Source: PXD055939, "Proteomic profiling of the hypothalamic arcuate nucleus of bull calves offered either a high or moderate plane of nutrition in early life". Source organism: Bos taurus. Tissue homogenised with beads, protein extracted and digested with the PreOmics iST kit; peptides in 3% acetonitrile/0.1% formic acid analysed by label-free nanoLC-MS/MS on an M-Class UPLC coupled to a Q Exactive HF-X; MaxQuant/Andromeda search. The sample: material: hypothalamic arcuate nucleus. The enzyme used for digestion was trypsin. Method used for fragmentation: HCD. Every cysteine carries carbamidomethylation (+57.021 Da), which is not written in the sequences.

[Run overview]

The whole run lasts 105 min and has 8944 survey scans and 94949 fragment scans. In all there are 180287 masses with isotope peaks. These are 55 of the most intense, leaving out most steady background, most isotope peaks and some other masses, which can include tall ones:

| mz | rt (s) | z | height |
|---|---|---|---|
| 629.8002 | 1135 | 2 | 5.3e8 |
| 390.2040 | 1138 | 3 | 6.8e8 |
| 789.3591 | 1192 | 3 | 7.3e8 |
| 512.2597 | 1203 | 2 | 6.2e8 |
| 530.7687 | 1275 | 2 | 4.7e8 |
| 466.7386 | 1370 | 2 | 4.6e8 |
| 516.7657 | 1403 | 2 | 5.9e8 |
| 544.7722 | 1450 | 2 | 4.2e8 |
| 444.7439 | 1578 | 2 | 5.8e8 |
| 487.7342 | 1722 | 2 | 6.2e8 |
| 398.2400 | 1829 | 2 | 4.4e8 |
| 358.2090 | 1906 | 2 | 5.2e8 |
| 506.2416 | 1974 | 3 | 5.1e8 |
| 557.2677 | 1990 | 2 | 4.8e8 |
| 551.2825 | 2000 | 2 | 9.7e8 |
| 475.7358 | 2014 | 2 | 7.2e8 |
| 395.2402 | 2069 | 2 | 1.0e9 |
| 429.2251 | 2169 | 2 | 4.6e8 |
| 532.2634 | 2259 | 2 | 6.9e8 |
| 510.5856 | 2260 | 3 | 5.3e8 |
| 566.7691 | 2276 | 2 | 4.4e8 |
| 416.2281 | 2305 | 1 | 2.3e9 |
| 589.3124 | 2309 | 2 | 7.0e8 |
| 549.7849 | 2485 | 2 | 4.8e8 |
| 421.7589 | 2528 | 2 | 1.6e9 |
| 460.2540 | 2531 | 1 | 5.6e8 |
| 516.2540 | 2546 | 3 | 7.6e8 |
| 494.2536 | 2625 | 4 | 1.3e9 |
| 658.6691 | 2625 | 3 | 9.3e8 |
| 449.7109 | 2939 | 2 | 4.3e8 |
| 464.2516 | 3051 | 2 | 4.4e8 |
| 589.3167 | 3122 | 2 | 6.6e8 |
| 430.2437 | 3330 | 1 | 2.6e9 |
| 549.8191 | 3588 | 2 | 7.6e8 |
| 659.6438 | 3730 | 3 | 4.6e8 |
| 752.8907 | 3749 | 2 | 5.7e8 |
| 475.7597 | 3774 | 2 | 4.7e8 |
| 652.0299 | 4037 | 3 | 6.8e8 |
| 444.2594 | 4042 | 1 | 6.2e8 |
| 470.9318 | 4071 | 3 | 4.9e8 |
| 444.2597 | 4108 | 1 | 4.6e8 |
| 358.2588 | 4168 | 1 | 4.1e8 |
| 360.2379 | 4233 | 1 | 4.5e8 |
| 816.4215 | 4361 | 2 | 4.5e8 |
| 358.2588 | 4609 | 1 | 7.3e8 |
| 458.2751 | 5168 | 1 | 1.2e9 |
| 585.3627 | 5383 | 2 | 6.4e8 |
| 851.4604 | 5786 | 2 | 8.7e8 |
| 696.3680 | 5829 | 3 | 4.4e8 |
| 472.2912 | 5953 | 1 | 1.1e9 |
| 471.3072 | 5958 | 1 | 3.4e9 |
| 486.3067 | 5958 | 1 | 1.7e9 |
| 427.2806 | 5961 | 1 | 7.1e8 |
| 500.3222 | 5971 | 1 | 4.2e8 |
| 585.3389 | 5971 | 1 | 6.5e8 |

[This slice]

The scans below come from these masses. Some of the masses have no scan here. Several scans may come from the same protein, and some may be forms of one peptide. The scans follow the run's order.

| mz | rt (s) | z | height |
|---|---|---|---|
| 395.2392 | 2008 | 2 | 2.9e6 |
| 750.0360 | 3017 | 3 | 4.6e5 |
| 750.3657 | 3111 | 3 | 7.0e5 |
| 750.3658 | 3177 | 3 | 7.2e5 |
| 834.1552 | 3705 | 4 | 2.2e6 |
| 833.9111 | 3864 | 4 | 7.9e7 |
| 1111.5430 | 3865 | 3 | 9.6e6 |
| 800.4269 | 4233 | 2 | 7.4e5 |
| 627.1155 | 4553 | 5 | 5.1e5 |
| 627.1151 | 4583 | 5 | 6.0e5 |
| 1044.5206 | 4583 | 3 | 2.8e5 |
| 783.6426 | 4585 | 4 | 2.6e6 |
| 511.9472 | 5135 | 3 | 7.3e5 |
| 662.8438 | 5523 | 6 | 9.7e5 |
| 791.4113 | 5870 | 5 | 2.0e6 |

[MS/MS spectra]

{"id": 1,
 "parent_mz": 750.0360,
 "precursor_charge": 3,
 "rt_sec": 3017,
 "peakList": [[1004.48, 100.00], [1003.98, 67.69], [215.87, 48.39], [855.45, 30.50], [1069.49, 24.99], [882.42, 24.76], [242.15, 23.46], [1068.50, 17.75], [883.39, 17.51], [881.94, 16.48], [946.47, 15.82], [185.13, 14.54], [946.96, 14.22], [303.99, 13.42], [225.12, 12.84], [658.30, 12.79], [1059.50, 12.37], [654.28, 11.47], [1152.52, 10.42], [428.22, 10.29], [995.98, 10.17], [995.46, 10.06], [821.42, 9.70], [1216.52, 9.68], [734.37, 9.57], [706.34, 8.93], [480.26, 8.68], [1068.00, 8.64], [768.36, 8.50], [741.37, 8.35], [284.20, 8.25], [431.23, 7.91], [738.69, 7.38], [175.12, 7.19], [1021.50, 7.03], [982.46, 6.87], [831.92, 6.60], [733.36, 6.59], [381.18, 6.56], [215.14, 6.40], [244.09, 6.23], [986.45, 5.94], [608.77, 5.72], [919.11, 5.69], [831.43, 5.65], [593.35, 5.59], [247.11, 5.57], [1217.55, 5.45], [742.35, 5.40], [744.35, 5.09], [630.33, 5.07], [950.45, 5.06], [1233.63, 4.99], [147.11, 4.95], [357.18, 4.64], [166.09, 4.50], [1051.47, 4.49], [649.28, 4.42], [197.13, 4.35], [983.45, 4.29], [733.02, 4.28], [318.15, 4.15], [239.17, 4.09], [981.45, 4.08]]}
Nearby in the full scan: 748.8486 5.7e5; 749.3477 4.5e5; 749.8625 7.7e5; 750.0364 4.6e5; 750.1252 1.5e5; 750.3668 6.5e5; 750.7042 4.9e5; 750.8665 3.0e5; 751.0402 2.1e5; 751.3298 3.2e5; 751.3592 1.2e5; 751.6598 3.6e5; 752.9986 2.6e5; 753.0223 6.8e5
What each peak is: [(175.12, "y1"), (185.13, "internal-LA"), (225.12, "b2-NH3"), (242.15, "b2"), (244.09, "internal-QD"), (357.18, "b3"), (480.26, "y4"), (593.35, "y5"), (744.35, "prec-NH3^3+"), (821.42, "y7"), (831.43, "y14^2+"), (881.94, "y15^2+"), (946.47, "y16^2+"), (946.96, "b17-H2O^2+"), (950.45, "y8"), (995.46, "y17-NH3^2+"), (1003.98, "y17^2+"), (1004.48, "y9-NH3"), (1021.50, "y9"), (1059.50, "y18-NH3^2+"), (1068.00, "y18^2+"), (1068.50, "y18^2+ M+1")]
ID: LQDETNQRLEAENNLAAYR
Est. probability: 99%
Protein: Glial fibrillary acidic protein (GFAP, Q28115)

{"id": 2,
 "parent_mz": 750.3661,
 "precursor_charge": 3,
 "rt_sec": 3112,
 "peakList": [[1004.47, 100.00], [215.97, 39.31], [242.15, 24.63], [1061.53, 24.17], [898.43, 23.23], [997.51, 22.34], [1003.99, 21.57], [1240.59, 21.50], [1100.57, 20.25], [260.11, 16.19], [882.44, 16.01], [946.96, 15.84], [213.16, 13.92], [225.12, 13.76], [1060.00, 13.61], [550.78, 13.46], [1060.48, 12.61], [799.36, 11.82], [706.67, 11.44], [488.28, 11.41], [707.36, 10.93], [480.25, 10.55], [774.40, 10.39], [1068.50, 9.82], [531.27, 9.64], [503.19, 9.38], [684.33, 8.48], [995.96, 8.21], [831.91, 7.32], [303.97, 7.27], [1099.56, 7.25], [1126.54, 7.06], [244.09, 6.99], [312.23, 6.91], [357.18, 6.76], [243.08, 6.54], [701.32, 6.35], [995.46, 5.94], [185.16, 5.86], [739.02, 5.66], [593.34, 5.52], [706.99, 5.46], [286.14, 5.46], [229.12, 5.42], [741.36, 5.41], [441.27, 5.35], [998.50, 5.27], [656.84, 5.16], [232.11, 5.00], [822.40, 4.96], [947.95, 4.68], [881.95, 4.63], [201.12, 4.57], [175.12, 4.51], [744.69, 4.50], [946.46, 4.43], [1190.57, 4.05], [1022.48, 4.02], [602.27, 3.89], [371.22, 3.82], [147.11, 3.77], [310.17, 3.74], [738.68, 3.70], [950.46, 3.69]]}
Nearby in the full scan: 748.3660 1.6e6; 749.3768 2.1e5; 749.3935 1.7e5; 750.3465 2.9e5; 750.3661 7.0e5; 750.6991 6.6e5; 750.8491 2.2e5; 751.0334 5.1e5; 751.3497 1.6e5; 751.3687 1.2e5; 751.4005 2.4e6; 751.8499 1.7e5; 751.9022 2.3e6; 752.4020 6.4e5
Compared with scan 1, the neutral mass is about 0.99 Da heavier. Recurring here: scan 1's b2, b3, y1, y4 and y5. Shifted by that mass, divided by the ion's charge: that scan's y7 to 822.40, y9 to 1022.48, y15^2+ to 882.44, y16^2+ to 946.96, y17^2+ to 1004.47.
What each peak is: [(175.12, "y1"), (225.12, "b2-NH3"), (242.15, "b2"), (357.18, "b3"), (480.25, "y4"), (593.34, "y5"), (744.69, "prec-NH3^3+"), (822.40, "y7"), (831.91, "y14^2+"), (882.44, "y15^2+"), (946.96, "y16^2+"), (947.95, "b17-NH3^2+"), (995.46, "y17-H2O^2+"), (995.96, "y17-NH3^2+"), (1004.47, "y17^2+"), (1022.48, "y9"), (1060.00, "y18-NH3^2+"), (1068.50, "y18^2+")]
ID: LQDETNQRLEAENN(deam)LAAYR
Est. probability: 55%
Also possible: LQDETNQRLEAEN(deam)NLAAYR (confidence 30%); LQDETN(deam)QRLEAENNLAAYR (confidence 10%)
Localization is not certain.
Protein: Glial fibrillary acidic protein (GFAP, Q28115)

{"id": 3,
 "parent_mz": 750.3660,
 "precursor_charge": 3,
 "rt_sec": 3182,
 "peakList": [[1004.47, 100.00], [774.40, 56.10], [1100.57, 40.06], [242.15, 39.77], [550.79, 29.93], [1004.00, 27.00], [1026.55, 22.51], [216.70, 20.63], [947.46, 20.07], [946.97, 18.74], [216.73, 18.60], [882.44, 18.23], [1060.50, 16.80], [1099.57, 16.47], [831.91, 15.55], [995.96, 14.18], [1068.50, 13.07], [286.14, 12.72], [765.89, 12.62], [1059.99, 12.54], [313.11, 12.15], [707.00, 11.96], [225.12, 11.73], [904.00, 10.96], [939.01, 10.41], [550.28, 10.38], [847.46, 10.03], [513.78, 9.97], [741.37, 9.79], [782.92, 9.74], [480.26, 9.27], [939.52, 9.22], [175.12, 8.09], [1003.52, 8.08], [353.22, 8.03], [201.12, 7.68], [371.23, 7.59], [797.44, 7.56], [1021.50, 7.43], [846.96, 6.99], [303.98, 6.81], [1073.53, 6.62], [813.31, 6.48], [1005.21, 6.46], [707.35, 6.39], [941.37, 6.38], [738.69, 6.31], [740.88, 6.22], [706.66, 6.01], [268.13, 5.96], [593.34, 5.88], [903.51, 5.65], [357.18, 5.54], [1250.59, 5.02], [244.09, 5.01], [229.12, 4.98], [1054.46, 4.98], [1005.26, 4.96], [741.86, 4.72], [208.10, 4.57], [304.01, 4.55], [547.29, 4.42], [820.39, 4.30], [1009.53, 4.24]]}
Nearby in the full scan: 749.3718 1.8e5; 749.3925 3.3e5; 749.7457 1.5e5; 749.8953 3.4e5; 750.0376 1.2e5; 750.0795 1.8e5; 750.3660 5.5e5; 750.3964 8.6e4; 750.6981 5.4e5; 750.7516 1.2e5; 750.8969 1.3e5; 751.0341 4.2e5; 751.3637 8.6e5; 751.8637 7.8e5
Compared with scan 1, this peptide measures about 0.99 Da heavier. The peaks in common include scan 1's b2, b3, y1, y4, y5 and y9. Moved by the same mass, divided by the ion's charge: scan 1's y14^2+ to 831.91, y15^2+ to 882.44, y16^2+ to 946.97, y17^2+ to 1004.47, y18^2+ to 1068.50.
What each peak is: [(175.12, "y1"), (225.12, "b2-NH3"), (242.15, "b2"), (244.09, "internal-QD"), (357.18, "b3"), (480.26, "y4"), (550.28, "b9^2+"), (593.34, "y5"), (765.89, "y13-NH3^2+"), (774.40, "y13^2+"), (813.31, "b7-NH3"), (831.91, "y14^2+"), (882.44, "y15^2+"), (946.97, "y16^2+"), (947.46, "b17-H2O^2+"), (995.96, "y17-NH3^2+"), (1004.47, "y17^2+"), (1021.50, "y9"), (1059.99, "y18-NH3^2+"), (1068.50, "y18^2+")]
ID: LQDETN(deam)QRLEAENNLAAYR
Est. probability: 98%
Protein: Glial fibrillary acidic protein (GFAP, Q28115)

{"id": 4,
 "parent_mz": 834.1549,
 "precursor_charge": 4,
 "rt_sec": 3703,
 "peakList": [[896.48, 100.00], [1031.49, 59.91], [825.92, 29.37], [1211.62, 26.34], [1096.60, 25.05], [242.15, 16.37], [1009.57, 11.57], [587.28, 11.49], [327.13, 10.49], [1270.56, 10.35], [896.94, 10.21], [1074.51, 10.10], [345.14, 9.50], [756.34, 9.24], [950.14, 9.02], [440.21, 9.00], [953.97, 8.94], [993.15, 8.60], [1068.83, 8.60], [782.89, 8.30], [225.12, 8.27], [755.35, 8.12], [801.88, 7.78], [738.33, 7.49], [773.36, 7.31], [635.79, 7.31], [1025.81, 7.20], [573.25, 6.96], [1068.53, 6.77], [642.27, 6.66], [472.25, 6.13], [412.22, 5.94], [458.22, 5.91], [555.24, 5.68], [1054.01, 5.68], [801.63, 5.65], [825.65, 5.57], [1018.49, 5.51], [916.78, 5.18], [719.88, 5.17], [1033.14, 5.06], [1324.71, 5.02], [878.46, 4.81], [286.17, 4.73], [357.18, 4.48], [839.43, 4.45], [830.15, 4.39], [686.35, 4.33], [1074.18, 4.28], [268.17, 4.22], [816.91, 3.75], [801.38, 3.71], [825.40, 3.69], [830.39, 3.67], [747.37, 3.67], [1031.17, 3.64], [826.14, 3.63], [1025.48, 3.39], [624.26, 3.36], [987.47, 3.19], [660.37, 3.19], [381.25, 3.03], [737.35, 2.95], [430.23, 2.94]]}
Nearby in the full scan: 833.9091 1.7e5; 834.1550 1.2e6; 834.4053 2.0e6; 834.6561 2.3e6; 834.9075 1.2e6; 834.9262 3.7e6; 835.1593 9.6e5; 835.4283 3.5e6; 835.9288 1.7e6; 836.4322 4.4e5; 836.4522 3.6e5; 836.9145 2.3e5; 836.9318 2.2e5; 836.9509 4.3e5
What each peak is: [(225.12, "b2-NH3"), (242.15, "b2"), (268.17, "internal-ATL-H2O"), (286.17, "internal-ATL"), (327.13, "internal-ETN-H2O"), (345.14, "internal-ETN"), (357.18, "b3"), (660.37, "y6"), (747.37, "y13^2+"), (782.89, "y14^2+"), (839.43, "y15^2+"), (896.94, "y16^2+"), (950.14, "y25^3+"), (953.97, "y17^2+"), (993.15, "y26^3+"), (1018.49, "y18^2+"), (1031.49, "y27^3+"), (1054.01, "y19^2+"), (1074.18, "y28^3+"), (1074.51, "y28^3+ M+1")]
ID: LQDETNQRLEAENN(deam)LAAYRQEADEATLAR
Est. probability: 75%
Also possible: LQDETNQRLEAEN(deam)NLAAYRQEADEATLAR (confidence 15%)
Localization is not certain.
Protein: Glial fibrillary acidic protein (GFAP, Q28115)

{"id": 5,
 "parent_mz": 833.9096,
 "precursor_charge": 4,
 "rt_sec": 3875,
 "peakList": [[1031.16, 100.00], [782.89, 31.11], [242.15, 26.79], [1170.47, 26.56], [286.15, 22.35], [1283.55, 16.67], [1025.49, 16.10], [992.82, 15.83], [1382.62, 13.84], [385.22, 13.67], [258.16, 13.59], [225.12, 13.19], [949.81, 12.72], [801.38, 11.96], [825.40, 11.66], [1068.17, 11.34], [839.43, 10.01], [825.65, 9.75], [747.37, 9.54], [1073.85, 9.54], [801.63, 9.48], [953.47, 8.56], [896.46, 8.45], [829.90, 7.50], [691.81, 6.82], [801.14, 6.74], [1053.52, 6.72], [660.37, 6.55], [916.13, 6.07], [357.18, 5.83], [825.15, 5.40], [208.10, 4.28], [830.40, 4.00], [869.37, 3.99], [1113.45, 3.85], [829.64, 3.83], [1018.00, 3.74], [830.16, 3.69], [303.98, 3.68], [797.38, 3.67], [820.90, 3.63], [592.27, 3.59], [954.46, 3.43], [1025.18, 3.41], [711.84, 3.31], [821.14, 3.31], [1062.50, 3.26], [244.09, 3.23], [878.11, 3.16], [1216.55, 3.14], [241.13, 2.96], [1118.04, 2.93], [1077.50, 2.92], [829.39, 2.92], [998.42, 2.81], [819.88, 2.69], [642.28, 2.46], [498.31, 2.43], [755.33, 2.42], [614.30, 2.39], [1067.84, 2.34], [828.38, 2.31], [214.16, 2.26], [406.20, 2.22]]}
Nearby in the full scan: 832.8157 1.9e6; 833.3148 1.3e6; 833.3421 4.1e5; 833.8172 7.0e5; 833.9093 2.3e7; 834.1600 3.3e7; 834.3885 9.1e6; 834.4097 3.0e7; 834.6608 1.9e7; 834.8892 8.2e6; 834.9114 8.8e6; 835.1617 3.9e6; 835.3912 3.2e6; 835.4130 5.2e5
What each peak is: [(214.16, "a2"), (225.12, "b2-NH3"), (242.15, "b2"), (244.09, "internal-QD"), (357.18, "b3"), (614.30, "b10^2+"), (660.37, "y6"), (711.84, "y12^2+"), (747.37, "y13^2+"), (782.89, "y14^2+"), (819.88, "b14-NH3^2+"), (828.38, "b14^2+"), (829.64, "prec-NH3^4+"), (839.43, "y15^2+"), (878.11, "y23^3+"), (896.46, "y16^2+"), (916.13, "y24^3+"), (949.81, "y25^3+"), (953.47, "y17^2+"), (992.82, "y26^3+"), (1018.00, "y18^2+"), (1031.16, "y27^3+"), (1053.52, "y19^2+"), (1073.85, "y28^3+"), (1118.04, "y20^2+")]
ID: LQDETNQRLEAENNLAAYRQEADEATLAR
Est. probability: 99%
Protein: Glial fibrillary acidic protein (GFAP, Q28115)
Probable second peptide in the scan: WVVIGDENYGEGSSR, charge 2, m/z 834.39; its peaks: b2 286.15, b3 385.22, y4 406.20, b4 498.31, y6 592.27, y7 755.33, y8 869.37, y9 998.42, y10 1113.45, y11 1170.47, y12 1283.55, y13 1382.62

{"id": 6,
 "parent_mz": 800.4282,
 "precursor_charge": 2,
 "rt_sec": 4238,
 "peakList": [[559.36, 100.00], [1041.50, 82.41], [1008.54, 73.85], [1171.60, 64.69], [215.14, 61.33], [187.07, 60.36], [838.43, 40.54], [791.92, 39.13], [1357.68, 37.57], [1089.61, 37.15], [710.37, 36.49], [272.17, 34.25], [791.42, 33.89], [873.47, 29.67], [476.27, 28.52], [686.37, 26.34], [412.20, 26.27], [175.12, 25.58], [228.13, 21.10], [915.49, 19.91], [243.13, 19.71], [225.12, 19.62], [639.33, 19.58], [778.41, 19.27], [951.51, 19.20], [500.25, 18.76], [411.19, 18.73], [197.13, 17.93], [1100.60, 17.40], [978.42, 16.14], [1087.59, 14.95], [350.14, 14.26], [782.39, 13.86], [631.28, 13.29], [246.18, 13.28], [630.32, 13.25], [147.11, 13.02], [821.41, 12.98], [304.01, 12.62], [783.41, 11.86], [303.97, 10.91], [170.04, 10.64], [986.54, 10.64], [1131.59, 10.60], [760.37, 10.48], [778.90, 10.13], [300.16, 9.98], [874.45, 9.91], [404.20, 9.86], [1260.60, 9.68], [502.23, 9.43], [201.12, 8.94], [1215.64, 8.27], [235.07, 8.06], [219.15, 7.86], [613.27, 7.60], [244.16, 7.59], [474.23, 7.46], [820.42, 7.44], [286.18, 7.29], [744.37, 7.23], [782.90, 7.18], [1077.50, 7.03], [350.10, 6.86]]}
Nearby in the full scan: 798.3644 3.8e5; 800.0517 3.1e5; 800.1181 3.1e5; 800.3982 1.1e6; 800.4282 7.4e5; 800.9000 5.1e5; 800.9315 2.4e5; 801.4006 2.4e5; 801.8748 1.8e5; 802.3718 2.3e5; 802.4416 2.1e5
What each peak is: [(175.12, "y1"), (201.12, "a2"), (500.25, "b4"), (559.36, "y5"), (686.37, "y12^2+"), (791.42, "prec-H2O^2+"), (791.92, "prec-NH3^2+"), (873.47, "y8"), (1041.50, "b9"), (1100.60, "y10"), (1215.64, "y11")]
ID: VERDNLAQDLGTLR
Est. probability: 99%
Protein: Glial fibrillary acidic protein (GFAP, Q28115)

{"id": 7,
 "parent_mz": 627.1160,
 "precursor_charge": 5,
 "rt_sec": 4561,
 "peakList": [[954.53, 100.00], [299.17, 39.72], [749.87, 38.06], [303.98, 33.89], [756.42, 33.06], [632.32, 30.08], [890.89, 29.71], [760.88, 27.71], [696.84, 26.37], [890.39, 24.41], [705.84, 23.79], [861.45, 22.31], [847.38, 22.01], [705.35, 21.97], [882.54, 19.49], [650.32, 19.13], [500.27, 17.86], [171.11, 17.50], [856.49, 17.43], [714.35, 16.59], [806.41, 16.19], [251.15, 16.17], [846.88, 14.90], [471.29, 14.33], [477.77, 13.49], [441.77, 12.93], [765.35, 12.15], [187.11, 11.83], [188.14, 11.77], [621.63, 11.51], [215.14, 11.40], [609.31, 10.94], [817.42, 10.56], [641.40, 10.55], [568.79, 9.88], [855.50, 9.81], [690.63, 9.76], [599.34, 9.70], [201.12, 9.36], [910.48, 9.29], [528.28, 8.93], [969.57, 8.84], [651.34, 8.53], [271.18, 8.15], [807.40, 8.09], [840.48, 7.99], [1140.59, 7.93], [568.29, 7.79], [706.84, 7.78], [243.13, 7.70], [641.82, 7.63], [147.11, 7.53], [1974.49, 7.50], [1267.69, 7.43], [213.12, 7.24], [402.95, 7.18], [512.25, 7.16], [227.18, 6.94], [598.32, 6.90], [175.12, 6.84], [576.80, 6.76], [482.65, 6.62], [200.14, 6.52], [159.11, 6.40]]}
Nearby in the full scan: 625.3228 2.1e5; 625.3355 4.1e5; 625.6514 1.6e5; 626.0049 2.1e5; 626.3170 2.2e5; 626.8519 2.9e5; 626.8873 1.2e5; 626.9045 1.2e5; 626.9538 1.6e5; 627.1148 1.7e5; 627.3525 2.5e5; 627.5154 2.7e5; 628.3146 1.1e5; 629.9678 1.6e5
What each peak is: [(147.11, "y1"), (159.11, "y3^2+"), (200.14, "y2-H2O"), (201.12, "y2-NH3"), (251.15, "b2"), (568.29, "b9^2+"), (568.79, "b9^2+ M+1"), (632.32, "b10^2+"), (641.82, "y11-NH3^2+"), (650.32, "y11^2+"), (696.84, "b11^2+"), (705.35, "y12-H2O^2+"), (705.84, "y12-NH3^2+"), (714.35, "y12^2+"), (749.87, "y13^2+"), (760.88, "b12^2+"), (806.41, "y14^2+"), (807.40, "y7"), (817.42, "b13^2+"), (861.45, "y15-H2O^2+")]
ID: IHEEEVRELQEQLAQQQVHVEM(ox)DVAK
Est. probability: 90%
Protein: Glial fibrillary acidic protein (GFAP, Q28115)

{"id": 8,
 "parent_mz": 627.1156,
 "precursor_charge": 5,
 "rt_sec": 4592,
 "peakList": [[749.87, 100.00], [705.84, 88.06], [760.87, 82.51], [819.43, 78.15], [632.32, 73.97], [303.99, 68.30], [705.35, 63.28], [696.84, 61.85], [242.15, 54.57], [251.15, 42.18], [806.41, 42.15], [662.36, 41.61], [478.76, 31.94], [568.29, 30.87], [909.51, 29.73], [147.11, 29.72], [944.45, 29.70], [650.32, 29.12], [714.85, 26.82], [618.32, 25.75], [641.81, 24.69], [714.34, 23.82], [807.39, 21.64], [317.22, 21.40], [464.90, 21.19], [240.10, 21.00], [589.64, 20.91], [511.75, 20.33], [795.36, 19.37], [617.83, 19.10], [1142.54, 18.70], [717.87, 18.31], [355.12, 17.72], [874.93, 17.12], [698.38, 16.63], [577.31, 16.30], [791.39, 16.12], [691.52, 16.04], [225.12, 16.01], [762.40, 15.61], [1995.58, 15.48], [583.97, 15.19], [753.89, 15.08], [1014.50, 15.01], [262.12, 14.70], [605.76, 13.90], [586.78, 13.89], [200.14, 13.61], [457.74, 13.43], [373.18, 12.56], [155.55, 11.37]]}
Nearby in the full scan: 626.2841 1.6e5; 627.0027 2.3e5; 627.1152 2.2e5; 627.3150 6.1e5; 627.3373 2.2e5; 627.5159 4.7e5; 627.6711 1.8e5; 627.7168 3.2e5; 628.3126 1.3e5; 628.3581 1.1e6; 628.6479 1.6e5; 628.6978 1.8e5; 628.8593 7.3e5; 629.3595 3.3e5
The same precursor as scan 7. Recurring here: scan 7's b11^2+, b12^2+, y1, y7, y11^2+, y12^2+, y13^2+ and y14^2+.
What each peak is: [(147.11, "y1"), (200.14, "y2-H2O"), (242.15, "internal-LQ"), (251.15, "b2"), (317.22, "y3"), (464.90, "b11^3+"), (511.75, "b8^2+"), (568.29, "b9^2+"), (632.32, "b10^2+"), (641.81, "y11-NH3^2+"), (650.32, "y11^2+"), (696.84, "b11^2+"), (705.35, "y12-H2O^2+"), (705.84, "y12-NH3^2+"), (714.34, "y12^2+"), (717.87, "y13-CH4SO^2+"), (749.87, "y13^2+"), (760.87, "b12^2+"), (806.41, "y14^2+"), (807.39, "y7"), (944.45, "y8")]
ID: IHEEEVRELQEQLAQQQVHVEM(ox)DVAK
Est. probability: 99%
Protein: Glial fibrillary acidic protein (GFAP, Q28115)

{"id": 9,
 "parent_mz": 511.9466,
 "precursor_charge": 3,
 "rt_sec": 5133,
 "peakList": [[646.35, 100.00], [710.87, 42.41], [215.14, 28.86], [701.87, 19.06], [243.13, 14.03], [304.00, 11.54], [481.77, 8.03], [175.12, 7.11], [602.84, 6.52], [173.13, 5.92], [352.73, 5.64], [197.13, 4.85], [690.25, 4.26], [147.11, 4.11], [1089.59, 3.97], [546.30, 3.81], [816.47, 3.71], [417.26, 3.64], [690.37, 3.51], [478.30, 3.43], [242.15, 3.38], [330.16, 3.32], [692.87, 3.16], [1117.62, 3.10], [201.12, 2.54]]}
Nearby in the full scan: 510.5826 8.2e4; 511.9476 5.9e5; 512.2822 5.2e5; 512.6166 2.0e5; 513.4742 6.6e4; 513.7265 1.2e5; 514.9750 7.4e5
What each peak is: [(173.13, "internal-SL-CO"), (175.12, "y1"), (201.12, "internal-SL"), (215.14, "a2"), (243.13, "b2"), (330.16, "b3"), (352.73, "y5^2+"), (417.26, "y6^2+"), (481.77, "y7^2+"), (546.30, "y8^2+"), (602.84, "y9^2+"), (646.35, "y10^2+"), (701.87, "y11-H2O^2+"), (710.87, "y11^2+"), (816.47, "y6-NH3")]
ID: IESLEEEIRFLR
Est. probability: 99%
Protein: Glial fibrillary acidic protein (GFAP, Q28115)

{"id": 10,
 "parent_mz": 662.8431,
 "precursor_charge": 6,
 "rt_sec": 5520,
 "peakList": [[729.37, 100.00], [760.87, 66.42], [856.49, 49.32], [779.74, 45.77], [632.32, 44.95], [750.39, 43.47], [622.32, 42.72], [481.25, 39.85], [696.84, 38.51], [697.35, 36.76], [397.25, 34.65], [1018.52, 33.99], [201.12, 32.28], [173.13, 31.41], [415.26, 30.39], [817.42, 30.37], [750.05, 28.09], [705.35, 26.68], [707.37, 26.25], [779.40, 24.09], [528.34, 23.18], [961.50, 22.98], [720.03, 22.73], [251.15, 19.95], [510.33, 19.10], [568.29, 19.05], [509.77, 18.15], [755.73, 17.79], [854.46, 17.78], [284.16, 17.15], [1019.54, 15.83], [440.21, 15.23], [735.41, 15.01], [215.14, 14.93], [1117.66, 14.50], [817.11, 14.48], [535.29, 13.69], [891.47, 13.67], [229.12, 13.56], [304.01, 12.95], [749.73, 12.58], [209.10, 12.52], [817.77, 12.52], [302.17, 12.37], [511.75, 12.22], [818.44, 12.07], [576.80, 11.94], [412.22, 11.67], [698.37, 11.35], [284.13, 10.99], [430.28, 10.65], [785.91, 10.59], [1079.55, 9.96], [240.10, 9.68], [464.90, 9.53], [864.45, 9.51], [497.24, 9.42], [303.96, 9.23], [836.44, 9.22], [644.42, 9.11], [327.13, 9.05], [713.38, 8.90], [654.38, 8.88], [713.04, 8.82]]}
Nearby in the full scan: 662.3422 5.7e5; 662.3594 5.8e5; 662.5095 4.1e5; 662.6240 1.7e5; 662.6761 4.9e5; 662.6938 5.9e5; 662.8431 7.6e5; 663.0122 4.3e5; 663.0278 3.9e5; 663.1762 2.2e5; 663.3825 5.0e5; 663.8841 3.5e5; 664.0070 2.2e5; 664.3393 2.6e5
What each peak is: [(251.15, "b2"), (412.22, "internal-AKPD"), (430.28, "y4"), (464.90, "b11^3+"), (511.75, "b8^2+"), (568.29, "b9^2+"), (632.32, "b10^2+"), (644.42, "y6"), (696.84, "b11^2+"), (713.04, "y19^3+"), (755.73, "y20^3+"), (760.87, "b12^2+"), (779.40, "y21^3+"), (779.74, "y21^3+ M+1"), (817.11, "y22^3+"), (817.42, "b13^2+"), (856.49, "y8"), (891.47, "y16^2+")]
ID: IHEEEVRELQEQLAQQQVHVEM(ox)DVAKPDLTAALR as its M+3 isotope
Est. probability: 85%
Also possible: none of these (confidence 15%)
Protein: Glial fibrillary acidic protein (GFAP, Q28115)

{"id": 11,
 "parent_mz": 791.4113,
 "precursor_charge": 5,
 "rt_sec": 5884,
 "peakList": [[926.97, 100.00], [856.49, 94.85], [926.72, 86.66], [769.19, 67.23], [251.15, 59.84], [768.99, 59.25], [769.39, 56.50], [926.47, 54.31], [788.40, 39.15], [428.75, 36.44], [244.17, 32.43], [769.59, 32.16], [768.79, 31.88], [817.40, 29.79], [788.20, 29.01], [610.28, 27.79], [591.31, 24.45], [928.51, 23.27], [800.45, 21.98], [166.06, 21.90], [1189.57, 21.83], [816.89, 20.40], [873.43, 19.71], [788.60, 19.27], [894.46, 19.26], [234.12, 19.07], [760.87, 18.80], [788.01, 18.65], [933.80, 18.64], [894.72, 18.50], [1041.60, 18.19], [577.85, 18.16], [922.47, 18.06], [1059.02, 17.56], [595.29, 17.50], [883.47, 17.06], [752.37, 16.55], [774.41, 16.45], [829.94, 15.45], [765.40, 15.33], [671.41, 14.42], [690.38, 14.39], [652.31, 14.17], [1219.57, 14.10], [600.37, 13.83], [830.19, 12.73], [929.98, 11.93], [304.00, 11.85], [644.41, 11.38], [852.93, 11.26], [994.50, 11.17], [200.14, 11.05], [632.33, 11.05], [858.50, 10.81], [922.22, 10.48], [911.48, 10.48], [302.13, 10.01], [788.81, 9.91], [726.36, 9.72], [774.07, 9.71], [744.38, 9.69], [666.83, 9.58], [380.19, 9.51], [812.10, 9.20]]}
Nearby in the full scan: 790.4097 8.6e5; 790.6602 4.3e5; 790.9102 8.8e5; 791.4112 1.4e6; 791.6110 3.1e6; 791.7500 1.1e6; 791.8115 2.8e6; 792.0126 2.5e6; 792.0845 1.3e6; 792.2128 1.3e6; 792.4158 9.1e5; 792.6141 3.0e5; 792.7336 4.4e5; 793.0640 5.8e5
Against scan 7, the neutral mass is about 821.48 Da heavier. Recurring here: that scan's b2, b10^2+, b12^2+ and b13^2+.
What each peak is: [(251.15, "b2"), (380.19, "b3"), (428.75, "y8^2+"), (577.85, "y11^2+"), (632.33, "b10^2+"), (644.41, "y6"), (760.87, "b12^2+"), (765.40, "y14^2+"), (768.79, "y33^5+"), (768.99, "y33^5+ M+1"), (769.19, "y33^5+ M+2"), (769.39, "y33^5+ M+3"), (774.07, "y21^3+"), (774.41, "y21^3+ M+1"), (788.01, "prec-NH3^5+"), (788.20, "prec-NH3^5+ M+1"), (788.40, "prec-NH3^5+ M+2"), (788.60, "prec-NH3^5+ M+3"), (817.40, "b13^2+"), (852.93, "b14^2+"), (856.49, "y8"), (883.47, "y16^2+")]
ID: IHEEEVRELQEQLAQQQVHVEMDVAKPDLTAALR
Est. probability: 90%
Protein: Glial fibrillary acidic protein (GFAP, Q28115)
Probable second peptide in the scan: SDVLETVVLINPSDEAVSTEVR, charge 3, m/z 791.41; its peaks: b3 302.13, y5 591.31, y6 690.38, b7 744.38, y11 1189.57

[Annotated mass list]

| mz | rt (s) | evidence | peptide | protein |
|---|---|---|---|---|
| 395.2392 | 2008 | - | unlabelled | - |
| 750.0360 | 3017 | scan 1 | LQDETNQRLEAENNLAAYR | GFAP |
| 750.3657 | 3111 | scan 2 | LQDETNQRLEAENN(deam)LAAYR (site uncertain) | GFAP |
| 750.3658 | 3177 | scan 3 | LQDETN(deam)QRLEAENNLAAYR | GFAP |
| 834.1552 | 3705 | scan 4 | LQDETNQRLEAENN(deam)LAAYRQEADEATLAR (site uncertain) | GFAP |
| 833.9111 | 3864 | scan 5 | LQDETNQRLEAENNLAAYRQEADEATLAR | GFAP |
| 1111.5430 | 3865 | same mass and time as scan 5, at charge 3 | LQDETNQRLEAENNLAAYRQEADEATLAR | GFAP |
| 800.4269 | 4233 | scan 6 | VERDNLAQDLGTLR | GFAP |
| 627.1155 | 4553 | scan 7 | IHEEEVRELQEQLAQQQVHVEM(ox)DVAK | GFAP |
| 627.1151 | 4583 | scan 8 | IHEEEVRELQEQLAQQQVHVEM(ox)DVAK | GFAP |
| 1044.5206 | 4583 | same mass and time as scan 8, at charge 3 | IHEEEVRELQEQLAQQQVHVEM(ox)DVAK | GFAP |
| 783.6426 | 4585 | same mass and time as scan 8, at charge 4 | IHEEEVRELQEQLAQQQVHVEM(ox)DVAK | GFAP |
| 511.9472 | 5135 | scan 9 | IESLEEEIRFLR | GFAP |
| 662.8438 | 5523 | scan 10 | IHEEEVRELQEQLAQQQVHVEM(ox)DVAKPDLTAALR as its M+3 isotope | GFAP |
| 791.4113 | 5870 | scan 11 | IHEEEVRELQEQLAQQQVHVEMDVAKPDLTAALR | GFAP |

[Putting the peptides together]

- Scans 1, 2, 3, 4, 5, 6, 7, 8, 9, 10 and 11: 6 peptides of Glial fibrillary acidic protein (GFAP, Q28115). These scans cover residues 135-148, 151-179, 186-197 and 199-232 of its 428 residues.